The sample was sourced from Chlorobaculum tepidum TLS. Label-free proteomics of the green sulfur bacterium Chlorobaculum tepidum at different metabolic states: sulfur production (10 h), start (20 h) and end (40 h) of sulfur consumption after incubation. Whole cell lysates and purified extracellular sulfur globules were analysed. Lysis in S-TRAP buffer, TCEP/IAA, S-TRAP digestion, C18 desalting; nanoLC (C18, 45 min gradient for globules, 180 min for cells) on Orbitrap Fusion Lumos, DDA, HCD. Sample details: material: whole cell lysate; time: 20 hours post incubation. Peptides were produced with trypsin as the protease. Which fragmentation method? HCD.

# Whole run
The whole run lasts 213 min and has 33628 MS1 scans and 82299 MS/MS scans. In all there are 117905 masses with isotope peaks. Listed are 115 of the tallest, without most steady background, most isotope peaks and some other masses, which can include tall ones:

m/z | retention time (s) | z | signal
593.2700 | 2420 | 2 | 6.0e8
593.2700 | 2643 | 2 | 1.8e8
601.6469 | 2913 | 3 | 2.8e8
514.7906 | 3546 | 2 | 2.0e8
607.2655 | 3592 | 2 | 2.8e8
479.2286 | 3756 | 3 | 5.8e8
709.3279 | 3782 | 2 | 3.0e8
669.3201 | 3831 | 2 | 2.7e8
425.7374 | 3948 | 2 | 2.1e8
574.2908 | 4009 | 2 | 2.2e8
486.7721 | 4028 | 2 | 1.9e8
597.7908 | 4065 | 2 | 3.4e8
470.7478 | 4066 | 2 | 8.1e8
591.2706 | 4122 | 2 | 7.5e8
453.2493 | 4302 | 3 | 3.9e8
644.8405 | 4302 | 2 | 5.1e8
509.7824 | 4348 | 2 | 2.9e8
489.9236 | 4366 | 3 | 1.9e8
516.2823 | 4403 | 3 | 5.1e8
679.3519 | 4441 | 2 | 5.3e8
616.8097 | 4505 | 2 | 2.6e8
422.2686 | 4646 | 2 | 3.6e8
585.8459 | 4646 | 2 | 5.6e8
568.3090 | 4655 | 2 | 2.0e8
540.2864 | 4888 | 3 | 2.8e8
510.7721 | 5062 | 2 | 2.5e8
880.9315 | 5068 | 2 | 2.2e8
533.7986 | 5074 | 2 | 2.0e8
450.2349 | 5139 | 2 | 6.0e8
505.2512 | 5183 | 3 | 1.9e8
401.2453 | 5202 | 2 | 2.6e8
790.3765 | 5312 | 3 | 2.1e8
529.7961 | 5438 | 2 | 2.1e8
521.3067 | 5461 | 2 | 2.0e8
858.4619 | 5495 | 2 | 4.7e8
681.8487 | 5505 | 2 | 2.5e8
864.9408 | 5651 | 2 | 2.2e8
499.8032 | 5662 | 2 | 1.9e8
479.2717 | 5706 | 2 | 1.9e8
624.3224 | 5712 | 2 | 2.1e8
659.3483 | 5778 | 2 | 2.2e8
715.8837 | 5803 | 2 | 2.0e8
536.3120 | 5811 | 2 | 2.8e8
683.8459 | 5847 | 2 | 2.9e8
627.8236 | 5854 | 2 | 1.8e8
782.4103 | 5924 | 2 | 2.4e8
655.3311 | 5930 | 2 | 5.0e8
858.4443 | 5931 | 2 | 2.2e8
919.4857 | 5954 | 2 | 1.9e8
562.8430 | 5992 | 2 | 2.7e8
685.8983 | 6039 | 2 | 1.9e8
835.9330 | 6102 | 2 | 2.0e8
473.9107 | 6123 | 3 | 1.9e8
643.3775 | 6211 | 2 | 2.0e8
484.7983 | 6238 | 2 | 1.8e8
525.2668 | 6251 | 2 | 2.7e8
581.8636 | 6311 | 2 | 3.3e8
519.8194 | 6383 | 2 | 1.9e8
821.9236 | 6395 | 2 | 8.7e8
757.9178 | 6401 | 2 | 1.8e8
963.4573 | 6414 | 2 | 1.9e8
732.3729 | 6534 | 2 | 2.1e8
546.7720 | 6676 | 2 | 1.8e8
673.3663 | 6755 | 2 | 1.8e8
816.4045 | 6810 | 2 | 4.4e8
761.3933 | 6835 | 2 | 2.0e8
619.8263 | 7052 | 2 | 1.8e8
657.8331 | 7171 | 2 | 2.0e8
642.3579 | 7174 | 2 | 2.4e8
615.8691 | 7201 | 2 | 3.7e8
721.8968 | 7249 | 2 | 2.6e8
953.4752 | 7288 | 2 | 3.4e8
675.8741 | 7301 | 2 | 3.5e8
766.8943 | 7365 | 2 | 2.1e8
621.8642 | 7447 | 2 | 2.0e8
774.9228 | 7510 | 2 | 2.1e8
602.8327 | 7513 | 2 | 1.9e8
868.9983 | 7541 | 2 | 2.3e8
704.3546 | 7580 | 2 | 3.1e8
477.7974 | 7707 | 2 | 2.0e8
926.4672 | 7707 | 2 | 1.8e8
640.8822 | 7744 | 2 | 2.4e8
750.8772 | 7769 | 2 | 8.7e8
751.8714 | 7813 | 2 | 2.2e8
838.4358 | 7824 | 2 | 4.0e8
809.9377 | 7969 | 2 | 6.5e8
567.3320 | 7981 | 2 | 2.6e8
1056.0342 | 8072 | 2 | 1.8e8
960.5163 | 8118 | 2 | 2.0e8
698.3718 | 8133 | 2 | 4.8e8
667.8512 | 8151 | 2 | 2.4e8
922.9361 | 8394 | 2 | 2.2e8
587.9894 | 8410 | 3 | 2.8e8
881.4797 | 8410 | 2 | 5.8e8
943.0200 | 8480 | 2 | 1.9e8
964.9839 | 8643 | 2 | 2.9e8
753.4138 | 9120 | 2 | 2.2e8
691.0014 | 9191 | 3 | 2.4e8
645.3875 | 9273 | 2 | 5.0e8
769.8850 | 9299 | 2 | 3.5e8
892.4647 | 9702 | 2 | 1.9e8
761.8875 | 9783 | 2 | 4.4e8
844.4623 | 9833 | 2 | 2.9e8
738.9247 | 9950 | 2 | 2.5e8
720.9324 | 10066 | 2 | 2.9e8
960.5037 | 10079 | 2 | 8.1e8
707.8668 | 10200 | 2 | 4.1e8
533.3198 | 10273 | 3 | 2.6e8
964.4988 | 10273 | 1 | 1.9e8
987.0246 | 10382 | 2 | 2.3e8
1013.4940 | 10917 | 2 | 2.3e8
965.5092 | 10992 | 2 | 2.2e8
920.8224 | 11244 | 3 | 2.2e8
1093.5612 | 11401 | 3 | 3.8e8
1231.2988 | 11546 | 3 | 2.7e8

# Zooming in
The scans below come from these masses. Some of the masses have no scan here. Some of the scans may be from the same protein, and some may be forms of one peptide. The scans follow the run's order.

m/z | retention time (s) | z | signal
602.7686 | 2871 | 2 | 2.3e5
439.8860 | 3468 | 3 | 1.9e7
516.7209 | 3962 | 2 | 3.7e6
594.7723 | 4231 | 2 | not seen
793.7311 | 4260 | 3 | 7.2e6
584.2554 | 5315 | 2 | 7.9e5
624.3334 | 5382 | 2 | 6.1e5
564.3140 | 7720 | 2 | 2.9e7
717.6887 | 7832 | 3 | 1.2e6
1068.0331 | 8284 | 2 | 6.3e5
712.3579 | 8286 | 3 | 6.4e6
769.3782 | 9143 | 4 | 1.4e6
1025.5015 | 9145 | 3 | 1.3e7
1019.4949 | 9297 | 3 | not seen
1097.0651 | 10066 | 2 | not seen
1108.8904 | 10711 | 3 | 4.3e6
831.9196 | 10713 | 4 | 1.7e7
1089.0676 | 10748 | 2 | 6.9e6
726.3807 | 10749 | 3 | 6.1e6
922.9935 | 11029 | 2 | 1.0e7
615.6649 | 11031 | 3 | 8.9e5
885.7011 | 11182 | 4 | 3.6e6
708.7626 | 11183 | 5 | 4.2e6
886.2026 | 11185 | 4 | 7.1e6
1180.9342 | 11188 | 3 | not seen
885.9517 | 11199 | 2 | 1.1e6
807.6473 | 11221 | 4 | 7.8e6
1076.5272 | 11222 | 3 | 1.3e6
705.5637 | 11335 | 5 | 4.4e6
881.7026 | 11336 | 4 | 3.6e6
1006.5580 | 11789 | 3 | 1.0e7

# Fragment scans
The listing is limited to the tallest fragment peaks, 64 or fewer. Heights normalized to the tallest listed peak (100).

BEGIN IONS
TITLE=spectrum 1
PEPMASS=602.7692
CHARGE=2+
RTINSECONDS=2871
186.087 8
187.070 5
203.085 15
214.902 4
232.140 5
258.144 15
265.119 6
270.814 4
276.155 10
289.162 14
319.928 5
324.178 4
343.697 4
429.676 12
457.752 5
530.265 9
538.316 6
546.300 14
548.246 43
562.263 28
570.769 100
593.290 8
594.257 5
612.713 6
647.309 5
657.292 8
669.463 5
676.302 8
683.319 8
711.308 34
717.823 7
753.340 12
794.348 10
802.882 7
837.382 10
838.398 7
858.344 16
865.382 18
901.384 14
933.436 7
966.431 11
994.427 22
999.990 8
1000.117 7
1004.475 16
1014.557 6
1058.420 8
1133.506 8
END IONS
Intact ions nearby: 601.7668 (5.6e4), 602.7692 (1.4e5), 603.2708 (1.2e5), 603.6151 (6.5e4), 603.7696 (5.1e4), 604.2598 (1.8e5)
What each peak is: 570.769 [p-CH4SO++] | 548.246 [b(4)+] | 711.308 [b(5)+] | 994.427 [b(8)-CH4SO+] | 865.382 [b(7)-CH4SO+] | 858.344 [b(6)+] | 258.144 [y(2)-H2O+] | 429.676 [b(6)++] | 276.155 [y(2)+] | 794.348 [b(6)-CH4SO+] | 1058.420 [b(8)+] | 593.290 [y(5)-CH4SO+] | 657.292 [y(5)+] | 594.257 [p-NH3++]
Best match: RFEDYM(+15.99)AEK
How sure: very strong, 99%
Source protein: Glycogen phosphorylase family protein (CT1596, Q8KC30)

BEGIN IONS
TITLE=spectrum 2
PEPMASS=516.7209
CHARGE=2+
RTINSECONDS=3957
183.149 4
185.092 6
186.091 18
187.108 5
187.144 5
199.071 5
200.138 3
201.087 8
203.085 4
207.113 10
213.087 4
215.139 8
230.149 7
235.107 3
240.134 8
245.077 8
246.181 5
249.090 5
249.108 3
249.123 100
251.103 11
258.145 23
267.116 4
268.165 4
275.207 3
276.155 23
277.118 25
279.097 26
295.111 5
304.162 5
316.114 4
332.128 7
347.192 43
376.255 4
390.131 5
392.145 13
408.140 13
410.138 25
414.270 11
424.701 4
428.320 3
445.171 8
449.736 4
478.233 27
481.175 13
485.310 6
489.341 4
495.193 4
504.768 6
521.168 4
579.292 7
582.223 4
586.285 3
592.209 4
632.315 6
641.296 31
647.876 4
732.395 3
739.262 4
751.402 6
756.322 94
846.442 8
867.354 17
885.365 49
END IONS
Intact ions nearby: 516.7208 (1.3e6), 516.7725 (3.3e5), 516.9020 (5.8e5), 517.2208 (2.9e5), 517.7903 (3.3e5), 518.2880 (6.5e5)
What each peak is: 249.123 [a(2)+] | 756.322 [y(6)+] | 885.365 [y(7)+] | 347.192 [y(3)+] | 641.296 [y(5)+] | 478.233 [y(4)+] | 279.097 [int DY] | 410.138 [int DYM] | 277.118 [b(2)+] | 276.155 [y(2)+] | 258.145 [y(2)-H2O+] | 867.354 [y(7)-H2O+] | 408.140 [int EDY] | 481.175 [int DYMA] | 392.145 [b(3)+] | 251.103 [int DY-CO] | 201.087 [int AE] | 245.077 [int ED] | 332.128 [int MAE] | 390.131 [int EDY-H2O] | 295.111 [int YM] | 203.085 [int MA] | 495.193 [int YMAE] | 267.116 [int YM-CO]
Best match: FEDYMAEK
How sure: very strong, 99%
Source protein: Glycogen phosphorylase family protein (CT1596, Q8KC30)

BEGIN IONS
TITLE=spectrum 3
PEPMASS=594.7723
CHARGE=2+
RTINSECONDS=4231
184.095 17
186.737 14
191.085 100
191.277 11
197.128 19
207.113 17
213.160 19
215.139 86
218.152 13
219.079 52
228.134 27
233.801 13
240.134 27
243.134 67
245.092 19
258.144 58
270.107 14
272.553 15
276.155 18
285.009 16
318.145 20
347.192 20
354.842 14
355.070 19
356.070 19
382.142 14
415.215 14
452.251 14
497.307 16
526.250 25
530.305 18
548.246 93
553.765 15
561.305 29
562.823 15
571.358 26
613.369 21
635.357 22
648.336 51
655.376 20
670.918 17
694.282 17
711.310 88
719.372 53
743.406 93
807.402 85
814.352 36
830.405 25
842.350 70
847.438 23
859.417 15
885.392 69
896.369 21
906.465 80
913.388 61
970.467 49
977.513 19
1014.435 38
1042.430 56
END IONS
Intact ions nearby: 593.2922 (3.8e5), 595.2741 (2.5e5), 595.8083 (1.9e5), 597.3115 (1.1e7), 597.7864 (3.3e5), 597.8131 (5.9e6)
Compared with scan 1, the neutral mass is about 15.99 Da lighter. Recurring here: that scan's b(4)+, b(5)+ and y(2)+. Shifted by that mass: that scan's b(6)+ to 842.350, b(8)+ to 1042.430.
What each peak is: 548.246 [b(4)+] | 711.310 [b(5)+] | 842.350 [b(6)+] | 885.392 [a(7)+] | 913.388 [b(7)+] | 258.144 [y(2)-H2O+] | 1042.430 [b(8)+] | 1014.435 [a(8)+] | 814.352 [a(6)+] | 896.369 [b(7)-NH3+] | 347.192 [y(3)+] | 276.155 [y(2)+] | 694.282 [b(5)-NH3+]
Best match: RFEDYMAEK
How sure: very strong, 98%
Source protein: Glycogen phosphorylase family protein (CT1596, Q8KC30)

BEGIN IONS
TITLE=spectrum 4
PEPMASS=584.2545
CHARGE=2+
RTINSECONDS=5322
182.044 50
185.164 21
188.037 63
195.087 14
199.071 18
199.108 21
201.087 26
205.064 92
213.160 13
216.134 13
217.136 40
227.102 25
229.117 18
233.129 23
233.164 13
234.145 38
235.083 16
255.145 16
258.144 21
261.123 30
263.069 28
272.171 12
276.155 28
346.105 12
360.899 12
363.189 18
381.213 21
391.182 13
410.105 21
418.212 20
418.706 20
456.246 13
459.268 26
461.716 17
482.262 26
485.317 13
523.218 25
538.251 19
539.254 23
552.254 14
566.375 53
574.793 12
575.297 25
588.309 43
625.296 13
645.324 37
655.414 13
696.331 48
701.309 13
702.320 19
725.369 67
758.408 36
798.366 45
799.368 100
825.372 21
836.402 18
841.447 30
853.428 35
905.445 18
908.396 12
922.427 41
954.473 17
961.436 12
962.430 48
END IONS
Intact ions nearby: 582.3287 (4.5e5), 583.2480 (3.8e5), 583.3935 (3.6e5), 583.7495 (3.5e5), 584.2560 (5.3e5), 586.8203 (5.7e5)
What each peak is: 234.145 [y(2)+] | 645.324 [y(5)+] | 758.408 [y(6)+] | 841.447 [y(7)-CH4SO+] | 263.069 [b(2)+] | 482.262 [y(4)+] | 410.105 [b(3)+] | 381.213 [y(3)+] | 199.071 [b(2)-CH4SO+] | 905.445 [y(7)+] | 552.254 [p-CH4SO++] | 216.134 [y(2)-H2O+] | 346.105 [b(3)-CH4SO+]
Best match: DM(+15.99)M(+15.99)LYTFSK
How sure: strong, 90%
Source protein: Glycogen phosphorylase family protein (CT1596, Q8KC30)
Another precursor seems to contribute: GM(+15.99)YPYFDEK/2 at m/z 583.25, with 205.064 [b(2)+] | 276.155 [y(2)+] | 391.182 [y(3)+] | 538.251 [y(4)+] | 701.309 [y(5)+] | 798.366 [y(6)+] | 961.436 [y(7)+]

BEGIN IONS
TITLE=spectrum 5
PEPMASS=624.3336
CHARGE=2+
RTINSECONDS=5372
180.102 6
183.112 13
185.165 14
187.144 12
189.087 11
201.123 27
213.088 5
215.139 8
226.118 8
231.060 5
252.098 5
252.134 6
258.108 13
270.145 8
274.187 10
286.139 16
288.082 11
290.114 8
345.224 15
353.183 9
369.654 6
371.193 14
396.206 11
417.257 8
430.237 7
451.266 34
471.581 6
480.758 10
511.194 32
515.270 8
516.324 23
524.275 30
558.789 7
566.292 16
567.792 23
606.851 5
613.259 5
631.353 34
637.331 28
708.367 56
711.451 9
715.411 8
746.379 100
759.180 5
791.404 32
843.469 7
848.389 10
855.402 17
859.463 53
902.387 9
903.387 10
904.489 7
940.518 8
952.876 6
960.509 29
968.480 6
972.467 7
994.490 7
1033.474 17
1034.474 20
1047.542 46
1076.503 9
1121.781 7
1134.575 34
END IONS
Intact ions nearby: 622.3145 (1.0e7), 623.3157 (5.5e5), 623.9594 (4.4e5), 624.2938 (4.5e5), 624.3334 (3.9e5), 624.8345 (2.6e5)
What each peak is: 746.379 [y(6)+] | 859.463 [y(7)+] | 1047.542 [y(9)+] | 631.353 [y(5)+] | 1134.575 [y(10)+] | 524.275 [y(9)++] | 960.509 [y(8)+] | 201.123 [b(2)+] | 567.792 [y(10)++] | 516.324 [y(4)+] | 371.193 [b(4)-H2O+] | 183.112 [b(2)-H2O+] | 187.144 [int TI-CO] | 189.087 [int ST] | 480.758 [y(8)++] | 215.139 [int TI] | 417.257 [y(3)+] | 515.270 [y(9)-H2O++] | 270.145 [b(3)-H2O+] | 558.789 [y(10)-H2O++] | 430.237 [y(7)++] | 231.060 [int DD]
Best match: LSSTIDDVNKR
How sure: very strong, 99%
Source protein: Glycogen phosphorylase family protein (CT1596, Q8KC30)

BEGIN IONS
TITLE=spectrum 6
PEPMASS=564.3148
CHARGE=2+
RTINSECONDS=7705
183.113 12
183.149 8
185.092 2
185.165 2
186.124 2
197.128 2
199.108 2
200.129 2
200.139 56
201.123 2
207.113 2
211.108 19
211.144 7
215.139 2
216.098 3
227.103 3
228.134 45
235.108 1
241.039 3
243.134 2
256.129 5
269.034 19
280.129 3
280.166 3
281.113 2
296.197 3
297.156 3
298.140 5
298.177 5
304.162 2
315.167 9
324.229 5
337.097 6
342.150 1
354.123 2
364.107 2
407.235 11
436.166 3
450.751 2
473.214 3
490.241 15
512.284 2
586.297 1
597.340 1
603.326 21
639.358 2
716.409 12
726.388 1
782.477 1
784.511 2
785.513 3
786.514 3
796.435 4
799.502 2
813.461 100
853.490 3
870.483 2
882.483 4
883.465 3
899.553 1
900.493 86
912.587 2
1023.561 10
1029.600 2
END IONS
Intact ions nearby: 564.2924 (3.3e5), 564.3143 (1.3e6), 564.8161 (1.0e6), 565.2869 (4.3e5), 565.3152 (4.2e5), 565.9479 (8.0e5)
What each peak is: 813.461 [y(6)+] | 900.493 [y(7)+] | 200.139 [a(2)+] | 228.134 [b(2)+] | 603.326 [y(4)+] | 211.108 [b(2)-NH3+] | 490.241 [y(3)+] | 183.113 [int LS-H2O] | 716.409 [y(5)+] | 407.235 [y(6)++] | 315.167 [b(3)+] | 183.149 [int PL-CO] | 211.144 [int PL] | 298.140 [b(3)-NH3+] | 298.177 [int LSP] | 324.229 [int PLL] | 882.483 [y(7)-H2O+] | 796.435 [y(6)-NH3+] | 280.166 [int LSP-H2O] | 297.156 [b(3)-H2O+] | 883.465 [y(7)-NH3+] | 473.214 [y(3)-NH3+] | 185.092 [int SP] | 450.751 [y(7)++] | 201.123 [int LS] | 304.162 [y(2)+] | 586.297 [y(4)-NH3+]
Best match: NLSPLLWER
How sure: very strong, 99%
Source protein: Glycogen phosphorylase family protein (CT1596, Q8KC30)

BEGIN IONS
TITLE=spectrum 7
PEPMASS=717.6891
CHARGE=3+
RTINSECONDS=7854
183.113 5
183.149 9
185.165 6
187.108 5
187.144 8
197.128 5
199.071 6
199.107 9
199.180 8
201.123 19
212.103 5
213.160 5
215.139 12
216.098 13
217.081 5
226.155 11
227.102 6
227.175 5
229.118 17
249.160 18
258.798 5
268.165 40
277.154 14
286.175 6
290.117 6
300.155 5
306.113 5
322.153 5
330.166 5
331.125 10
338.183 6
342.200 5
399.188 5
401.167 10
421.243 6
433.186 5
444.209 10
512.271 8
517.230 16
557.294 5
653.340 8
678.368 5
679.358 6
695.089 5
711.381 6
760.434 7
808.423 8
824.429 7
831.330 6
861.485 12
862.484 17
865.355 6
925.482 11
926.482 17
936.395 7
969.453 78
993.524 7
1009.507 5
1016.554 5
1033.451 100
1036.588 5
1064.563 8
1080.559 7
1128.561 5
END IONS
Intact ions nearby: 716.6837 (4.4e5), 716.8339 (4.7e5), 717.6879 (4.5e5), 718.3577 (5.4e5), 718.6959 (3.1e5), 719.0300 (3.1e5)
What each peak is: 1033.451 [y(8)+] | 969.453 [y(8)-CH4SO+] | 268.165 [b(3)-H2O+] | 517.230 [y(8)++] | 444.209 [int LDTN] | 331.125 [int DTN] | 936.395 [y(7)+] | 338.183 [y(2)+] | 865.355 [y(6)+] | 286.175 [b(3)+] | 433.186 [y(6)++] | 330.166 [int LDT] | 342.200 [int LLD]
Best match: ATLYLLDTNIPANEM(+15.99)HYR
How sure: strong, 90%
Source protein: Glycogen phosphorylase family protein (CT1596, Q8KC30)

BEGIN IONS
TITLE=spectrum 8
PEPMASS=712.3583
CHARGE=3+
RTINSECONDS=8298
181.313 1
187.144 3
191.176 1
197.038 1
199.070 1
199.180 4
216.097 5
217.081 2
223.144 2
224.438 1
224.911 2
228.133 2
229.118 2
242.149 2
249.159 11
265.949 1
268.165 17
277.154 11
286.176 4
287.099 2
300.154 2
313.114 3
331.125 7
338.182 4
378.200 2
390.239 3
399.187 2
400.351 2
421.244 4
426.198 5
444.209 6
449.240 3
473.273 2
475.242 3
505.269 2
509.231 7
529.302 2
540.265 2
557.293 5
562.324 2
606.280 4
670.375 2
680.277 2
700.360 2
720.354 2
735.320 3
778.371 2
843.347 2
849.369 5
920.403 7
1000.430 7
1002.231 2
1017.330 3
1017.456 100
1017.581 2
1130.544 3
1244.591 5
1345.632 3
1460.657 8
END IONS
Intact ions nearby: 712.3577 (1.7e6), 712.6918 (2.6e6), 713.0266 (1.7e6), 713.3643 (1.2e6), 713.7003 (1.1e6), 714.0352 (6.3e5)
Compared with scan 7, this peptide measures about 15.99 Da lighter. The peaks in common include that scan's b(3)+ and y(2)+. Moved by the same mass, divided by the ion's charge: scan 7's y(6)+ to 849.369, y(7)+ to 920.403, y(8)+ to 1017.456, y(8)++ to 509.231.
What each peak is: 1017.456 [y(8)+] | 268.165 [b(3)-H2O+] | 249.159 [int LY-CO] | 277.154 [int LY] | 1460.657 [y(12)+] | 1000.430 [y(8)-NH3+] | 509.231 [y(8)++] | 920.403 [y(7)+] | 331.125 [int DTN] | 444.209 [int LDTN] | 849.369 [y(6)+] | 216.097 [int TN] | 1244.591 [y(10)+] | 421.244 [a(4)+] | 338.182 [y(2)+] | 286.176 [b(3)+] | 606.280 [y(4)+] | 313.114 [int DTN-H2O] | 449.240 [b(4)+] | 1130.544 [y(9)+] | 1345.632 [y(11)+] | 735.320 [y(5)+] | 390.239 [int LYL] | 475.242 [y(3)+] | 378.200 [int TLY] | 562.324 [b(5)+] | 229.118 [int LD] | 778.371 [y(13)-H2O++] | 217.081 [int DT] | 505.269 [int YLLD] | 228.133 [int NI] | 680.277 [int PANEMH] | 199.070 [int DT-H2O]
Best match: ATLYLLDTNIPANEMHYR
How sure: very strong, 99%
Source protein: Glycogen phosphorylase family protein (CT1596, Q8KC30)

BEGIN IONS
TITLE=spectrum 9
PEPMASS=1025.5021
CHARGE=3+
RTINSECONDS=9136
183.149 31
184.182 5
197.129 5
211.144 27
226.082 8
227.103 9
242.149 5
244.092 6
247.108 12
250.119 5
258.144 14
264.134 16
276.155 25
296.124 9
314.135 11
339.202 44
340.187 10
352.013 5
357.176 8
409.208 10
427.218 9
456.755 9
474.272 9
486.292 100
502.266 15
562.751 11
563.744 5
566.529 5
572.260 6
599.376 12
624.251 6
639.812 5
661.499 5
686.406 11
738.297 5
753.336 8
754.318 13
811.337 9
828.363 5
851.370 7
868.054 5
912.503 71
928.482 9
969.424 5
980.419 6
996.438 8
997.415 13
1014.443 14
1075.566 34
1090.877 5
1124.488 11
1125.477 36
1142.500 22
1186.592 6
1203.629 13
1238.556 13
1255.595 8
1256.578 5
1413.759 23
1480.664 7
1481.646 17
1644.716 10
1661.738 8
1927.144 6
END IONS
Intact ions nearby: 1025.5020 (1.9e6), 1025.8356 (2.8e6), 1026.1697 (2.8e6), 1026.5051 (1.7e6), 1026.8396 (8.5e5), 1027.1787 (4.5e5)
What each peak is: 486.292 [y(4)+] | 912.503 [y(8)+] | 339.202 [int PLQ] | 1125.477 [b(9)-NH3+] | 1075.566 [y(9)+] | 183.149 [int PL-CO] | 211.144 [int PL] | 276.155 [y(2)+] | 1413.759 [y(12)+] | 1142.500 [b(9)+] | 1481.646 [b(12)-NH3+] | 264.134 [a(2)+] | 502.266 [int YPLQ] | 258.144 [y(2)-H2O+] | 1014.443 [b(8)+] | 1203.629 [y(10)+] | 754.318 [b(6)-NH3+] | 1238.556 [b(20)++] | 997.415 [b(8)-NH3+] | 599.376 [y(5)+] | 686.406 [y(6)+] | 1124.488 [b(9)-H2O+] | 314.135 [int PES] | 562.751 [b(9)-H2O++] | 1644.716 [b(13)-NH3+] | 340.187 [int PIE] | 456.755 [y(8)++] | 296.124 [int PES-H2O] | 811.337 [b(7)-NH3+] | 427.218 [int PESL] | 227.103 [int PE] | 753.336 [b(6)-H2O+] | 996.438 [b(8)-H2O+] | 226.082 [int EN-H2O] | 1661.738 [b(13)+] | 357.176 [int IEN] | 1255.595 [b(10)+] | 1480.664 [b(12)-H2O+] | 244.092 [int EN] | 1186.592 [y(10)-NH3+] | 828.363 [b(7)+] | 242.149 [int QI]
Best match: QYLNHDGWQIENYPLQYPESLPIEK
How sure: very strong, 99%
Source protein: Glycogen phosphorylase family protein (CT1596, Q8KC30)

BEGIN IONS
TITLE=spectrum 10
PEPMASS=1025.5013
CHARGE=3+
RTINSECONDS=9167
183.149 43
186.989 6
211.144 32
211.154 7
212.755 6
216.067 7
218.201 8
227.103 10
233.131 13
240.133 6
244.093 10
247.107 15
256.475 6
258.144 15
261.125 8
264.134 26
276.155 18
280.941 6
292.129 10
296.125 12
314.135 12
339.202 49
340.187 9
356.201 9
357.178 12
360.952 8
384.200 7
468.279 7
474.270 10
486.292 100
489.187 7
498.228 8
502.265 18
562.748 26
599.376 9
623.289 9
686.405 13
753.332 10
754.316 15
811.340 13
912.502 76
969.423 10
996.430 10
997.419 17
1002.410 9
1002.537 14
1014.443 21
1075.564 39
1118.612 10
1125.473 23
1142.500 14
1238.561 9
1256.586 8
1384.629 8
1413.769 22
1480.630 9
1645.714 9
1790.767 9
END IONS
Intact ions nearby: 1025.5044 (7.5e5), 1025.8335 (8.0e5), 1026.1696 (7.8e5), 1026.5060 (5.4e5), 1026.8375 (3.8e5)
Same precursor as scan 9. The peaks in common include that scan's b(20)++, y(2)+, y(4)+, y(5)+, y(6)+, y(8)+, y(9)+ and y(12)+.
What each peak is: 486.292 [y(4)+] | 912.502 [y(8)+] | 339.202 [int PLQ] | 183.149 [int PL-CO] | 1075.564 [y(9)+] | 211.144 [int PL] | 264.134 [a(2)+] | 562.748 [b(9)-H2O++] | 1125.473 [b(9)-NH3+] | 1413.769 [y(12)+] | 1014.443 [b(8)+] | 502.265 [int YPLQ] | 276.155 [y(2)+] | 997.419 [b(8)-NH3+] | 754.316 [b(6)-NH3+] | 258.144 [y(2)-H2O+] | 1142.500 [b(9)+] | 686.405 [y(6)+] | 811.340 [b(7)-NH3+] | 357.178 [int IEN] | 296.125 [int PES-H2O] | 314.135 [int PES] | 244.093 [int EN] | 227.103 [int PE] | 292.129 [b(2)+] | 996.430 [b(8)-H2O+] | 753.332 [b(6)-H2O+] | 340.187 [int PIE] | 599.376 [y(5)+] | 1238.561 [b(20)++] | 1384.629 [b(11)+] | 261.125 [int YP] | 468.279 [y(4)-H2O+]
Best match: QYLNHDGWQIENYPLQYPESLPIEK
How sure: strong, 90%
Source protein: Glycogen phosphorylase family protein (CT1596, Q8KC30)

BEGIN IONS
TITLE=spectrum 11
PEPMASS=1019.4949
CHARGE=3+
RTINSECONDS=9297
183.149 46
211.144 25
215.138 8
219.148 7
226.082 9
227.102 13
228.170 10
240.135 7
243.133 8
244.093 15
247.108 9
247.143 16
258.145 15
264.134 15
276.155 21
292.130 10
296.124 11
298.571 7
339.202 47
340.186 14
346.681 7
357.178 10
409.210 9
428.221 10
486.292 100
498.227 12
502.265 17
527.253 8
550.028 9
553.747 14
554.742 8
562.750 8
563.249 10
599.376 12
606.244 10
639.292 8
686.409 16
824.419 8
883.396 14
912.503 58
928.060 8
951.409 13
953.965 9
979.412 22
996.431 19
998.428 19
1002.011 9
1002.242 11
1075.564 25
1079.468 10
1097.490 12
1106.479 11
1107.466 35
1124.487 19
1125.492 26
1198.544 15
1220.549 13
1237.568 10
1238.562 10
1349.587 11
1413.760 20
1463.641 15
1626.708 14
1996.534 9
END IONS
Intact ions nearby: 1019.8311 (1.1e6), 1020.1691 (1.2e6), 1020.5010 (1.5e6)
What each peak is: 486.292 [y(4)+] | 912.503 [y(8)+] | 339.202 [int PLQ] | 183.149 [int PL-CO] | 1107.466 [b(9)-NH3+] | 1125.492 [b(9)+ isotope] | 1075.564 [y(9)+] | 211.144 [int PL] | 979.412 [b(8)-NH3+] | 276.155 [y(2)+] | 1413.760 [y(12)+] | 996.431 [b(8)+] | 1124.487 [b(9)+] | 502.265 [int YPLQ] | 686.409 [y(6)+] | 1463.641 [b(12)-NH3+] | 264.134 [a(2)+] | 244.093 [int EN] | 258.145 [y(2)-H2O+] | 553.747 [b(9)-H2O++] | 1626.708 [b(13)-NH3+] | 340.186 [int PIE] | 1220.549 [b(10)-NH3+] | 227.102 [int PE] | 599.376 [y(5)+] | 1106.479 [b(9)-H2O+] | 1349.587 [b(11)-NH3+] | 1238.562 [b(10)+ isotope] | 563.249 [b(9)++ isotope] | 1237.568 [b(10)+] | 292.130 [b(2)+] | 357.178 [int IEN] | 226.082 [int EN-H2O] | 243.133 [int IE] | 562.750 [b(9)++] | 639.292 [b(5)-NH3+] | 215.138 [int IE-CO]
Best match: QYLNHD(-18.01)GWQIENYPLQYPESLPIEK
How sure: very weak, 35%
Alternatives: anything else (moderate, 65%)
Source protein: Glycogen phosphorylase family protein (CT1596, Q8KC30), if the peptide is right

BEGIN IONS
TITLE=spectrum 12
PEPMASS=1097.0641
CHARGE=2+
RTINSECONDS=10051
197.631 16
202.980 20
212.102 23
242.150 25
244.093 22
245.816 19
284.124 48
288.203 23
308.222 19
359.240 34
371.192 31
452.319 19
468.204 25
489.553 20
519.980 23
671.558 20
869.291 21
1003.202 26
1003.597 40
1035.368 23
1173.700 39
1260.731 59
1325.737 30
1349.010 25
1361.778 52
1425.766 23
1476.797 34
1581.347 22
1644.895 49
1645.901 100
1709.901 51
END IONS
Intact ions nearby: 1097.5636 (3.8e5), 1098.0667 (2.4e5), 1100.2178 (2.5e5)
What each peak is: 1260.731 [y(12)-CH4SO+] | 1361.778 [y(13)-CH4SO+] | 1644.895 [y(16)-CH4SO+] | 1003.597 [y(9)-CH4SO+] | 1173.700 [y(11)-CH4SO+] | 1476.797 [y(14)-CH4SO+] | 359.240 [y(3)+] | 371.192 [b(4)+] | 468.204 [b(5)-NH3+] | 242.150 [b(3)+] | 288.203 [y(2)+] | 1425.766 [y(13)+]
Best match: LGAENPADTSGLFTM(+15.99)TVLALR
How sure: strong, 90%
Source protein: Glycogen phosphorylase family protein (CT1596, Q8KC30)

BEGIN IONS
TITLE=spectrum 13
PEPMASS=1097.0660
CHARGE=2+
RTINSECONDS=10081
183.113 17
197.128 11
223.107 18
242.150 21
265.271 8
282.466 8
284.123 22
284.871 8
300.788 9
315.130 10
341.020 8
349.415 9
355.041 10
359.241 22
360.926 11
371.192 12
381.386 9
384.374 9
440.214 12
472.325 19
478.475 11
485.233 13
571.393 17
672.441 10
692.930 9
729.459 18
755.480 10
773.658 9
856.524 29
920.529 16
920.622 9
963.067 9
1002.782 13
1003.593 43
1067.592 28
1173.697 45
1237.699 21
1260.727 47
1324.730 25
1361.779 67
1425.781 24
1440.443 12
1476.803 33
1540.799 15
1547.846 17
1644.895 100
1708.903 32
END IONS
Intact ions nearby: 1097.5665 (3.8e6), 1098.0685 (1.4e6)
The same precursor as scan 12. Recurring here: that scan's b(3)+, b(4)+, y(3)+ and y(13)+.
What each peak is: 1644.895 [y(16)-CH4SO+] | 1361.779 [y(13)-CH4SO+] | 1260.727 [y(12)-CH4SO+] | 1173.697 [y(11)-CH4SO+] | 1003.593 [y(9)-CH4SO+] | 1476.803 [y(14)-CH4SO+] | 1708.903 [y(16)+] | 856.524 [y(8)-CH4SO+] | 1067.592 [y(9)+] | 1324.730 [y(12)+] | 1425.781 [y(13)+] | 284.123 [int PAD] | 359.241 [y(3)+] | 1237.699 [y(11)+] | 242.150 [b(3)+] | 472.325 [y(4)+] | 1547.846 [y(15)-CH4SO+] | 571.393 [y(5)+] | 920.529 [y(8)+] | 1540.799 [y(14)+] | 485.233 [b(5)+] | 371.192 [b(4)+] | 672.441 [y(6)+] | 315.130 [int AEN] | 755.480 [y(7)-CH4SO+]
Best match: LGAENPADTSGLFTM(+15.99)TVLALR
How sure: very strong, 99%
Source protein: Glycogen phosphorylase family protein (CT1596, Q8KC30)

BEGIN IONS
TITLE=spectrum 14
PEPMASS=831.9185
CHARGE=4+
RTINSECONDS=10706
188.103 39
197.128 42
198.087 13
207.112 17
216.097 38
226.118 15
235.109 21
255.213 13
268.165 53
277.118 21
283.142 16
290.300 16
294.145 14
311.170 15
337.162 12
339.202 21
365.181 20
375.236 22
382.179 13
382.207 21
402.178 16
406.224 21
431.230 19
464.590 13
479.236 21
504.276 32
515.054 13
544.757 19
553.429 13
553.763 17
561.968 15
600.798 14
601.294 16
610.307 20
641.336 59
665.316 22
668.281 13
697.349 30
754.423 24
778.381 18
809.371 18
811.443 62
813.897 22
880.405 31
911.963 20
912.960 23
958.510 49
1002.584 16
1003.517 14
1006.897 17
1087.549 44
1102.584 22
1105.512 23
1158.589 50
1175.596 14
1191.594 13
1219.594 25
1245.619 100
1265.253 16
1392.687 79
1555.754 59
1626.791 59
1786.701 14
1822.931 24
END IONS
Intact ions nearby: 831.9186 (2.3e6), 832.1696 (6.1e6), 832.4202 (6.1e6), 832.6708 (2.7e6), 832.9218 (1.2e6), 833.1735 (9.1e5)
What each peak is: 1245.619 [y(11)+] | 1392.687 [y(12)+] | 811.443 [y(7)+] | 641.336 [y(5)+] | 1555.754 [y(13)+] | 1626.791 [y(14)+] | 268.165 [int PVA] | 1158.589 [y(10)+] | 958.510 [y(8)+] | 1087.549 [y(9)+] | 197.128 [int PV] | 188.103 [a(2)+] | 216.097 [b(2)+] | 504.276 [y(4)+] | 880.405 [b(8)+] | 754.423 [y(6)+] | 1822.931 [y(16)+] | 1105.512 [b(10)+] | 375.236 [y(3)+] | 813.897 [y(14)++] | 339.202 [int PQL] | 382.207 [int VANP] | 406.224 [y(7)++] | 235.109 [int AY] | 277.118 [int EF] | 911.963 [y(16)++] | 431.230 [int PVAY] | 809.371 [b(7)+] | 778.381 [y(13)++] | 207.112 [int AY-CO] | 283.142 [int ANP] | 601.294 [b(11)-NH3++] | 402.178 [b(3)+] | 226.118 [int PQ] | 311.170 [int NPV] | 600.798 [b(11)-H2O++] | 198.087 [b(2)-H2O+] | 382.179 [int AYF] | 337.162 [int AQH]
Best match: NTWAAQHAPQLVANPVAYFSAEFGIHESLR
How sure: very strong, 99%
Source protein: Glycogen phosphorylase family protein (CT1596, Q8KC30)

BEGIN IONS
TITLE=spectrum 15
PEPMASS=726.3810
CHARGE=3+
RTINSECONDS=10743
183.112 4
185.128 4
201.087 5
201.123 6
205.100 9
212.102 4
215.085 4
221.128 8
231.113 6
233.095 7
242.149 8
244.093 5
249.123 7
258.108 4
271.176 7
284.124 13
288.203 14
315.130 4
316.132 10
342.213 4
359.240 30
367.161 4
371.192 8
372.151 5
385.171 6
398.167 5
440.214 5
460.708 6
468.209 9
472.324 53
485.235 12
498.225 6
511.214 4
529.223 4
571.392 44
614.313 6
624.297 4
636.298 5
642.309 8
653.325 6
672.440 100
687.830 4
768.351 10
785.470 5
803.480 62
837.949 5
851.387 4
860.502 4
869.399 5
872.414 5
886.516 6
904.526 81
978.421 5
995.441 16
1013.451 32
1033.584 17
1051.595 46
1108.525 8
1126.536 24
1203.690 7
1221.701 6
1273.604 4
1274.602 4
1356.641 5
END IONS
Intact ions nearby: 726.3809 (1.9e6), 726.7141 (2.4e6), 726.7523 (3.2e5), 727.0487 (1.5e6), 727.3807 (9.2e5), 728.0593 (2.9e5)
Compared with scan 12, the neutral mass is about 15.99 Da lighter. The peaks in common include that scan's b(3)+, b(4)+, y(2)+ and y(3)+.
What each peak is: 672.440 [y(6)+] | 904.526 [y(8)+] | 803.480 [y(7)+] | 472.324 [y(4)+] | 1051.595 [y(9)+] | 571.392 [y(5)+] | 1013.451 [b(11)+] | 359.240 [y(3)+] | 1126.536 [b(12)+] | 1033.584 [y(9)-H2O+] | 995.441 [b(11)-H2O+] | 288.203 [y(2)+] | 284.124 [int PAD] | 485.235 [b(5)+] | 768.351 [b(8)+] | 205.100 [int TM-CO] | 468.209 [b(5)-NH3+] | 221.128 [int FT-CO] | 1108.525 [b(12)-H2O+] | 371.192 [b(4)+] | 242.149 [b(3)+] | 249.123 [int FT] | 233.095 [int TM] | 271.176 [y(2)-NH3+] | 1203.690 [y(11)-H2O+] | 385.171 [int PADT] | 886.516 [y(8)-H2O+] | 1221.701 [y(11)+] | 231.113 [int FT-H2O] | 653.325 [b(7)+] | 201.123 [int TV] | 636.298 [b(7)-NH3+] | 201.087 [int AE] | 869.399 [b(9)+] | 244.093 [int EN] | 837.949 [y(16)-H2O++] | 372.151 [int GAEN] | 785.470 [y(7)-H2O+] | 398.167 [int NPAD] | 1356.641 [b(14)-H2O+] | 258.108 [int GAE] | 183.112 [int TV-H2O] | 851.387 [b(9)-H2O+] | 1274.602 [b(13)+ isotope] | 1273.604 [b(13)+] | 315.130 [int AEN] | 212.102 [int NP] | 215.085 [int TM-H2O] | 342.213 [y(3)-NH3+] | 185.128 [int LA] | 529.223 [int PADTSG]
Best match: LGAENPADTSGLFTMTVLALR
How sure: very strong, 99%
Source protein: Glycogen phosphorylase family protein (CT1596, Q8KC30)

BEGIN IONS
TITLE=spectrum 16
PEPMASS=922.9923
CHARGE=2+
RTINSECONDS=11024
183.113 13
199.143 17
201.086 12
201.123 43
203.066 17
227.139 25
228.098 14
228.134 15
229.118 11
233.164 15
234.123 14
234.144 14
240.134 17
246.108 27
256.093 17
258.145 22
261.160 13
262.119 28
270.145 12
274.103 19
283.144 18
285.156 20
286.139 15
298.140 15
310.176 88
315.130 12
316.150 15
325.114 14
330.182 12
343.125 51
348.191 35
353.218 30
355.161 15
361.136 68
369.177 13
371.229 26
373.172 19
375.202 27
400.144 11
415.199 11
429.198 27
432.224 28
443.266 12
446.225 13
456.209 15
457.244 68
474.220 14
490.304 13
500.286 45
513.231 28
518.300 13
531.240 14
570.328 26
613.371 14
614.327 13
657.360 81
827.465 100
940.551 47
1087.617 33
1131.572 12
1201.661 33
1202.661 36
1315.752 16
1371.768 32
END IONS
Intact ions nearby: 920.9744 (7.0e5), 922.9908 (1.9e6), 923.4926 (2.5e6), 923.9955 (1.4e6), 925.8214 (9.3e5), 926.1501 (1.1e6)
What each peak is: 827.465 [y(7)+] | 310.176 [y(2)+] | 657.360 [y(5)+] | 457.244 [y(3)+] | 361.136 [b(4)+] | 343.125 [b(4)-H2O+] | 940.551 [y(8)+] | 201.123 [int IS] | 1202.661 [y(10)+ isotope] | 348.191 [int SLF] | 1201.661 [y(10)+] | 1087.617 [y(9)+] | 1371.768 [y(12)+] | 513.231 [b(6)-H2O+] | 262.119 [int NF] | 432.224 [int GLNF] | 375.202 [int LNF] | 246.108 [b(3)+] | 371.229 [int IGIS] | 570.328 [y(4)+] | 258.145 [int GIS] | 285.156 [int GLN] | 274.103 [int ASD] | 373.172 [int SDLG] | 240.134 [int GIS-H2O] | 203.066 [int SD] | 256.093 [int ASD-H2O] | 233.164 [int FI-CO] | 298.140 [int SDL-H2O] | 456.209 [b(5)-H2O+] | 286.139 [int DLG] | 316.150 [int SDL] | 228.134 [int LN] | 531.240 [b(6)+] | 228.098 [b(3)-H2O+] | 474.220 [b(5)+] | 234.123 [int NF-CO] | 446.225 [a(5)+] | 261.160 [int FI] | 183.113 [int IS-H2O] | 330.182 [int SLF-H2O] | 229.118 [int DL]
Best match: SASDLGLNFIGISLFYK
How sure: very strong, 99%
Source protein: Glycogen phosphorylase family protein (CT1596, Q8KC30)

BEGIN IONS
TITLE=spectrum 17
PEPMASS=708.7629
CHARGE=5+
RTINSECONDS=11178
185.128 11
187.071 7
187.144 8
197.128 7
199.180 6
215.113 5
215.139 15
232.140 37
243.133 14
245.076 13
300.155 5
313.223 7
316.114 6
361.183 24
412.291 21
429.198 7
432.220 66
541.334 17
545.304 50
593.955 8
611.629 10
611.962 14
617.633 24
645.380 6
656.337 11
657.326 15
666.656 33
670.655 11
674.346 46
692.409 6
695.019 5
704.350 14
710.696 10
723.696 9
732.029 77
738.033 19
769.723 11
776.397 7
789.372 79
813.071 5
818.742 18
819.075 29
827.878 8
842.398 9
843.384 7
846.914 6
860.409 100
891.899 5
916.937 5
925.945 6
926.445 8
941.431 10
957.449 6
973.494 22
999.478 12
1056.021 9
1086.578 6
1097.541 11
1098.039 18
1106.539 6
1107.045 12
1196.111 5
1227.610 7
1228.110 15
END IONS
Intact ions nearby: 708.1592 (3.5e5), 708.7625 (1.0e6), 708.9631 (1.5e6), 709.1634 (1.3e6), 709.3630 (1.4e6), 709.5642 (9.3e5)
What each peak is: 860.409 [y(8)+] | 789.372 [y(7)+] | 432.220 [y(4)+] | 545.304 [y(5)+] | 674.346 [y(6)+] | 232.140 [y(2)+] | 666.656 [b(18)+++] | 819.075 [b(22)+++ isotope] | 617.633 [b(17)+++] | 361.183 [y(3)+] | 973.494 [y(9)+] | 412.291 [b(4)+] | 738.033 [b(20)+++] | 1098.039 [b(20)-NH3++] | 818.742 [b(22)+++] | 541.334 [b(5)+] | 215.139 [int LT] | 657.326 [y(6)-NH3+] | 1228.110 [b(22)++ isotope] | 704.350 [b(19)+++] | 243.133 [int LE] | 245.076 [int DE] | 1107.045 [b(20)++ isotope] | 999.478 [b(18)++] | 656.337 [y(6)-H2O+] | 185.128 [b(2)+] | 1097.541 [b(20)-H2O++] | 842.398 [y(8)-H2O+] | 1056.021 [b(19)++] | 593.955 [b(16)+++] | 187.144 [int LT-CO] | 926.445 [b(17)++ isotope] | 313.223 [b(3)+] | 197.128 [int LT-H2O] | 187.071 [int EG] | 1227.610 [b(22)++] | 429.198 [int LADE] | 843.384 [y(8)-NH3+] | 846.914 [b(15)++] | 316.114 [int ADE] | 925.945 [b(17)++] | 1106.539 [b(20)++] | 1086.578 [y(10)+] | 215.113 [y(2)-NH3+] | 916.937 [b(17)-H2O++] | 300.155 [int LAD]
Best match: ALKVEPAVYHM(+15.99)NEGHSAFLTLELLADELAEGR
How sure: very strong, 99%
Source protein: Glycogen phosphorylase family protein (CT1596, Q8KC30)

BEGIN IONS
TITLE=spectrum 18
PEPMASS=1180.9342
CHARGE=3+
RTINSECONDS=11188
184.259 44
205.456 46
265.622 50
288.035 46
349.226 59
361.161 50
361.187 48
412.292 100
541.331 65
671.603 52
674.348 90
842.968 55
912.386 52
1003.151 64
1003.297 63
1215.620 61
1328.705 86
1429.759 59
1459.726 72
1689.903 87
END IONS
What each peak is: 412.292 [b(4)+] | 674.348 [y(6)+] | 1689.903 [y(15)+] | 1328.705 [y(12)+] | 541.331 [b(5)+] | 1215.620 [y(11)+] | 1429.759 [y(13)+] | 361.187 [y(3)+]
Best match: ALKVEPAVYHM(+15.99)NEGHSAFLTLELLADELAEGR selected as M+1
How sure: strong, 85%
Alternatives: anything else (very weak, 15%)
Source protein: Glycogen phosphorylase family protein (CT1596, Q8KC30)

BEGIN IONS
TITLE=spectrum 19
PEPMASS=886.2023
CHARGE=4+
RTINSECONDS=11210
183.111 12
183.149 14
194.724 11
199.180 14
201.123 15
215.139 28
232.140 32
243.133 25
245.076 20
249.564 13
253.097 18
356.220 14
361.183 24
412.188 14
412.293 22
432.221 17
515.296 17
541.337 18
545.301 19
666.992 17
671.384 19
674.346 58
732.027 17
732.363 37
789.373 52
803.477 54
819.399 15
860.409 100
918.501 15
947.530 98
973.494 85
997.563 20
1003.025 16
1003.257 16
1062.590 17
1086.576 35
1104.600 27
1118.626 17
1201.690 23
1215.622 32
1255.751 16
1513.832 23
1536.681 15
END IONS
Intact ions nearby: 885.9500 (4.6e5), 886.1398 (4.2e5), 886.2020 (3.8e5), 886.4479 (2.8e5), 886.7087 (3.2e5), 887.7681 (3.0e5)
What each peak is: 860.409 [y(8)+] | 973.494 [y(9)+] | 674.346 [y(6)+] | 789.373 [y(7)+] | 1086.576 [y(10)+] | 232.140 [y(2)+] | 1215.622 [y(11)+] | 215.139 [int LT] | 243.133 [int LE] | 361.183 [y(3)+] | 412.293 [b(4)+] | 245.076 [int DE] | 545.301 [y(5)+] | 541.337 [b(5)+] | 432.221 [y(4)+] | 356.220 [int LEL]
Best match: ALKVEPAVYHM(+15.99)NEGHSAFLTLELLADELAEGR selected as M+2
How sure: strong, 85%
Alternatives: anything else (very weak, 15%)
Source protein: Glycogen phosphorylase family protein (CT1596, Q8KC30)

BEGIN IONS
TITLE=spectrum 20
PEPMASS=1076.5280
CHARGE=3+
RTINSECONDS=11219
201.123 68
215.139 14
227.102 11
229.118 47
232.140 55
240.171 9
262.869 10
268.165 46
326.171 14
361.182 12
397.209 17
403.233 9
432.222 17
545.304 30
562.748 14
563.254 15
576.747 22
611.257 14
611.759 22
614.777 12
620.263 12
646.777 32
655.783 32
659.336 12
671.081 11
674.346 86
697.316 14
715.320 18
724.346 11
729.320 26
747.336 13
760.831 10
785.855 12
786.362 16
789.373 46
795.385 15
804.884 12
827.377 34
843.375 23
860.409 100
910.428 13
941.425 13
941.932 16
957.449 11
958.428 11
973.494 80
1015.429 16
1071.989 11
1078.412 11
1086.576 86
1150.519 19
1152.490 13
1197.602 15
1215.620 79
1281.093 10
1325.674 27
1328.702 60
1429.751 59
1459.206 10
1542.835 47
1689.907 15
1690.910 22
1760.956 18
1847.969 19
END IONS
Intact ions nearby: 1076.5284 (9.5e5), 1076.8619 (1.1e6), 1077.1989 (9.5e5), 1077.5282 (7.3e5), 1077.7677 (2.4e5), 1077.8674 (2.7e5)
Relative to scan 17, the neutral mass is about 312.22 Da lighter. Recurring here: that scan's y(3)+, y(4)+, y(5)+, y(6)+, y(7)+, y(8)+, y(9)+ and y(10)+. Moved by the same mass, divided by the ion's charge: scan 17's b(5)+ to 229.118 (b(2)+ here), b(18)++ to 843.375 (b(15)++ here).
What each peak is: 860.409 [y(8)+] | 674.346 [y(6)+] | 1086.576 [y(10)+] | 973.494 [y(9)+] | 1215.620 [y(11)+] | 201.123 [a(2)+] | 1328.702 [y(12)+] | 1429.751 [y(13)+] | 232.140 [y(2)+] | 229.118 [b(2)+] | 1542.835 [y(14)+] | 268.165 [int PAV] | 789.373 [y(7)+] | 545.304 [y(5)+] | 843.375 [b(15)++] | 1690.910 [y(15)+ isotope] | 1847.969 [y(17)+] | 1760.956 [y(16)+] | 715.320 [int PAVYHM(+15.99)] | 397.209 [b(4)+] | 432.222 [y(4)+] | 941.932 [b(17)-NH3++] | 1689.907 [y(15)+] | 1197.602 [y(11)-H2O+] | 326.171 [b(3)+] | 215.139 [int LT] | 941.425 [b(17)-H2O++] | 659.336 [b(6)+] | 361.182 [y(3)+] | 227.102 [int EP] | 760.831 [b(14)-H2O++]
Best match: VEPAVYHM(+15.99)NEGHSAFLTLELLADELAEGR
How sure: very strong, 99%
Source protein: Glycogen phosphorylase family protein (CT1596, Q8KC30)

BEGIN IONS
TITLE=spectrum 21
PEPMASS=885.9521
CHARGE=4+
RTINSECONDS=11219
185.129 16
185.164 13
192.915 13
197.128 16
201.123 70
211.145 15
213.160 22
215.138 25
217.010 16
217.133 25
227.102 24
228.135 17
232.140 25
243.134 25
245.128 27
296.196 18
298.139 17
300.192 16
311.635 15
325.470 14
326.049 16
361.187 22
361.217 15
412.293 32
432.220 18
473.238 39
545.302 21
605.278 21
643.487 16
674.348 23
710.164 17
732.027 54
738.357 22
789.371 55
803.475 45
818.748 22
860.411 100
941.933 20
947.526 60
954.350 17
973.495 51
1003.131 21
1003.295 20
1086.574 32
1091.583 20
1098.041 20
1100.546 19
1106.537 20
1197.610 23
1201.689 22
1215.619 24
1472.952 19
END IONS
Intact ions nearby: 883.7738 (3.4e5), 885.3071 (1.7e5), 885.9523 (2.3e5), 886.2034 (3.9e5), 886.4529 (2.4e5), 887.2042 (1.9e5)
What each peak is: 860.411 [y(8)+] | 789.371 [y(7)+] | 973.495 [y(9)+] | 1086.574 [y(10)+] | 412.293 [b(4)+] | 232.140 [y(2)+] | 1215.619 [y(11)+] | 1197.610 [y(11)-H2O+] | 674.348 [y(6)+] | 361.187 [y(3)+] | 818.748 [b(22)+++] | 545.302 [y(5)+] | 1091.583 [b(10)-NH3+] | 1098.041 [b(20)-NH3++] | 1106.537 [b(20)++] | 432.220 [y(4)+] | 296.196 [b(3)-NH3+] | 298.139 [int EPA] | 185.129 [b(2)+]
Best match: ALKVEPAVYHM(+15.99)NEGHSAFLTLELLADELAEGR selected as M+1
How sure: strong, 85%
Alternatives: anything else (very weak, 15%)
Source protein: Glycogen phosphorylase family protein (CT1596, Q8KC30)

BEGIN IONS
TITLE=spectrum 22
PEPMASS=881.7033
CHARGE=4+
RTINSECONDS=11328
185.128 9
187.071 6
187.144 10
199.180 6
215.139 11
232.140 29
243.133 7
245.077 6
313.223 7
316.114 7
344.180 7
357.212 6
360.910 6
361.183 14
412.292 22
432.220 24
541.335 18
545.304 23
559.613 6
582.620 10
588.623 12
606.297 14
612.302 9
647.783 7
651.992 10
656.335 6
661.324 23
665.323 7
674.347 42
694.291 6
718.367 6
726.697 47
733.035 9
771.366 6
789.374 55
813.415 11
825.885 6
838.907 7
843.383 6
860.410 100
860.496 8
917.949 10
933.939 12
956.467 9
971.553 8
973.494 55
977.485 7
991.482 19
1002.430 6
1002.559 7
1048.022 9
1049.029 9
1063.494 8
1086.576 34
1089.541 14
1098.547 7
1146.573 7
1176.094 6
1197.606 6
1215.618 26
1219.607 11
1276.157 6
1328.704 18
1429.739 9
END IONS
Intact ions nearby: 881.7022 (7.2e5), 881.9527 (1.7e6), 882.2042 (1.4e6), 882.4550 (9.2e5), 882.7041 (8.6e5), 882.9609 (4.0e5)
Against scan 17, the neutral mass is about 15.99 Da lighter. Recurring here: scan 17's y(3)+, y(4)+, y(5)+, y(6)+, y(7)+, y(8)+, y(9)+ and y(10)+. Moved by the same mass, divided by the ion's charge: scan 17's b(15)++ to 838.907, b(16)+++ to 588.623, b(17)++ to 917.949, b(17)+++ to 612.302, b(18)++ to 991.482.
What each peak is: 860.410 [y(8)+] | 973.494 [y(9)+] | 789.374 [y(7)+] | 674.347 [y(6)+] | 1086.576 [y(10)+] | 232.140 [y(2)+] | 1215.618 [y(11)+] | 432.220 [y(4)+] | 545.304 [y(5)+] | 661.324 [b(18)+++] | 412.292 [b(4)+] | 991.482 [b(18)++] | 541.335 [b(5)+] | 1328.704 [y(12)+] | 1089.541 [b(20)-H2O++] | 361.183 [y(3)+] | 588.623 [b(16)+++] | 1219.607 [b(22)++] | 215.139 [int LT] | 813.415 [b(22)+++] | 917.949 [b(17)++] | 187.144 [int LT-CO] | 612.302 [b(17)+++] | 185.128 [b(2)+] | 1048.022 [b(19)++] | 956.467 [y(9)-NH3+] | 971.553 [b(9)+] | 838.907 [b(15)++] | 1098.547 [b(20)++] | 316.114 [int ADE] | 313.223 [b(3)+] | 243.133 [int LE] | 1146.573 [b(21)-NH3++] | 344.180 [int TLE] | 187.071 [int EG] | 1197.606 [y(11)-H2O+] | 245.077 [int DE] | 656.335 [y(6)-H2O+] | 771.366 [y(7)-H2O+] | 1276.157 [b(23)++] | 843.383 [y(8)-NH3+] | 559.613 [b(15)+++] | 357.212 [int KVE]
Best match: ALKVEPAVYHMNEGHSAFLTLELLADELAEGR
How sure: very strong, 99%
Source protein: Glycogen phosphorylase family protein (CT1596, Q8KC30)

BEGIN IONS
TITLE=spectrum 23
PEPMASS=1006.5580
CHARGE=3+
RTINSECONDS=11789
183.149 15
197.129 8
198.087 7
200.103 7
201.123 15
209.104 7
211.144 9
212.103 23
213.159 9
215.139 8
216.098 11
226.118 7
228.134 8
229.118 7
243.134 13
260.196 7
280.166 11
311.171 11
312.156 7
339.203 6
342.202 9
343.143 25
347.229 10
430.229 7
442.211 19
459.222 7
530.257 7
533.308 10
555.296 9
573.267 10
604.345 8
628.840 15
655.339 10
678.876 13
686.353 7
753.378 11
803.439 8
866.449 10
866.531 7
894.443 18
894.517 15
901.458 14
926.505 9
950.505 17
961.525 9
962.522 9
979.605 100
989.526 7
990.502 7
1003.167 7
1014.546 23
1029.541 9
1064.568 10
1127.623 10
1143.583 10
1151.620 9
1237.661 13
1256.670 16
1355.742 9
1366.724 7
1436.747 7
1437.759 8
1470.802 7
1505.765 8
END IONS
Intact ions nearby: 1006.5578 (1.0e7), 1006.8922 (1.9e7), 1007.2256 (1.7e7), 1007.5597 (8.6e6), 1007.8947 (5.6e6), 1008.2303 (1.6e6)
What each peak is: 1014.546 [b(10)+] | 950.505 [y(8)+] | 1256.670 [b(12)+] | 201.123 [b(2)+] | 628.840 [b(12)++] | 901.458 [b(9)+] | 1237.661 [y(11)+] | 533.308 [y(4)+] | 655.339 [b(7)-H2O+] | 1127.623 [b(11)+] | 347.229 [y(3)+] | 342.202 [int DLI] | 1355.742 [b(13)+] | 803.439 [y(7)+] | 1437.759 [y(13)+ isotope] | 604.345 [y(5)+] | 1436.747 [y(13)+] | 260.196 [y(2)+]
Best match: VTTADGKDLIIEVIIAQSTVFAQAWSLK
How sure: very strong, 99%
Source protein: Glycogen phosphorylase family protein (CT1596, Q8KC30)

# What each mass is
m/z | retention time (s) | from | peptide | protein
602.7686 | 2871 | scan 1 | RFEDYM(+15.99)AEK | Glycogen phosphorylase family protein (Q8KC30)
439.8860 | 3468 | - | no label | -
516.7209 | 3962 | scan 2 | FEDYMAEK | Glycogen phosphorylase family protein (Q8KC30)
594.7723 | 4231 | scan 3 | RFEDYMAEK | Glycogen phosphorylase family protein (Q8KC30)
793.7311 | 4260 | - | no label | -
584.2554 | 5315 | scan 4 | DM(+15.99)M(+15.99)LYTFSK | Glycogen phosphorylase family protein (Q8KC30)
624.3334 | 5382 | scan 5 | LSSTIDDVNKR | Glycogen phosphorylase family protein (Q8KC30)
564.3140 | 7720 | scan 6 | NLSPLLWER | Glycogen phosphorylase family protein (Q8KC30)
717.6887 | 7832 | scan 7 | ATLYLLDTNIPANEM(+15.99)HYR | Glycogen phosphorylase family protein (Q8KC30)
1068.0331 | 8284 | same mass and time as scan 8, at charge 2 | ATLYLLDTNIPANEMHYR | Glycogen phosphorylase family protein (Q8KC30)
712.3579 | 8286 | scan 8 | ATLYLLDTNIPANEMHYR | Glycogen phosphorylase family protein (Q8KC30)
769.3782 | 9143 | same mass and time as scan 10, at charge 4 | QYLNHDGWQIENYPLQYPESLPIEK | Glycogen phosphorylase family protein (Q8KC30)
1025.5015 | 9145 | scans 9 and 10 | QYLNHDGWQIENYPLQYPESLPIEK | Glycogen phosphorylase family protein (Q8KC30)
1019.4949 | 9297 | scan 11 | QYLNHD(-18.01)GWQIENYPLQYPESLPIEK (only a guess) | Glycogen phosphorylase family protein (Q8KC30), if the peptide is right
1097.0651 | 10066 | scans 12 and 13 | LGAENPADTSGLFTM(+15.99)TVLALR | Glycogen phosphorylase family protein (Q8KC30)
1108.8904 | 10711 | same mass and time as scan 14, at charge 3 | NTWAAQHAPQLVANPVAYFSAEFGIHESLR | Glycogen phosphorylase family protein (Q8KC30)
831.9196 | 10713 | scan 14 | NTWAAQHAPQLVANPVAYFSAEFGIHESLR | Glycogen phosphorylase family protein (Q8KC30)
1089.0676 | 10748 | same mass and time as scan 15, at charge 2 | LGAENPADTSGLFTMTVLALR | Glycogen phosphorylase family protein (Q8KC30)
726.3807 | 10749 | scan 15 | LGAENPADTSGLFTMTVLALR | Glycogen phosphorylase family protein (Q8KC30)
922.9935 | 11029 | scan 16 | SASDLGLNFIGISLFYK | Glycogen phosphorylase family protein (Q8KC30)
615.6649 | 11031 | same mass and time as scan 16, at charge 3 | SASDLGLNFIGISLFYK | Glycogen phosphorylase family protein (Q8KC30)
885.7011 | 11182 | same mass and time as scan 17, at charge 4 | ALKVEPAVYHM(+15.99)NEGHSAFLTLELLADELAEGR | Glycogen phosphorylase family protein (Q8KC30)
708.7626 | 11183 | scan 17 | ALKVEPAVYHM(+15.99)NEGHSAFLTLELLADELAEGR | Glycogen phosphorylase family protein (Q8KC30)
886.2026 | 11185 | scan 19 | ALKVEPAVYHM(+15.99)NEGHSAFLTLELLADELAEGR selected as M+2 | Glycogen phosphorylase family protein (Q8KC30)
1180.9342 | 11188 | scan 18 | ALKVEPAVYHM(+15.99)NEGHSAFLTLELLADELAEGR selected as M+1 | Glycogen phosphorylase family protein (Q8KC30)
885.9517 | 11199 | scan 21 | ALKVEPAVYHM(+15.99)NEGHSAFLTLELLADELAEGR selected as M+1 | Glycogen phosphorylase family protein (Q8KC30)
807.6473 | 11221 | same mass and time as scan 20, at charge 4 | VEPAVYHM(+15.99)NEGHSAFLTLELLADELAEGR | Glycogen phosphorylase family protein (Q8KC30)
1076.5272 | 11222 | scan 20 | VEPAVYHM(+15.99)NEGHSAFLTLELLADELAEGR | Glycogen phosphorylase family protein (Q8KC30)
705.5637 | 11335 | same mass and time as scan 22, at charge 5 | ALKVEPAVYHMNEGHSAFLTLELLADELAEGR | Glycogen phosphorylase family protein (Q8KC30)
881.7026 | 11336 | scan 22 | ALKVEPAVYHMNEGHSAFLTLELLADELAEGR | Glycogen phosphorylase family protein (Q8KC30)
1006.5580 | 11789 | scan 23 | VTTADGKDLIIEVIIAQSTVFAQAWSLK | Glycogen phosphorylase family protein (Q8KC30)

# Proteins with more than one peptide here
- Scans 1, 2, 3, 4, 5, 6, 7, 8, 9, 10, 12, 13, 14, 15, 16, 17, 18, 19, 20, 21, 22 and 23: 13 peptides of Glycogen phosphorylase family protein (CT1596, Q8KC30). These scans cover residues 29-37, 62-110, 126-142, 148-200, 204-221, 252-283, 314-322 and 337-357 of its 707 residues. Scan 11 may belong here too.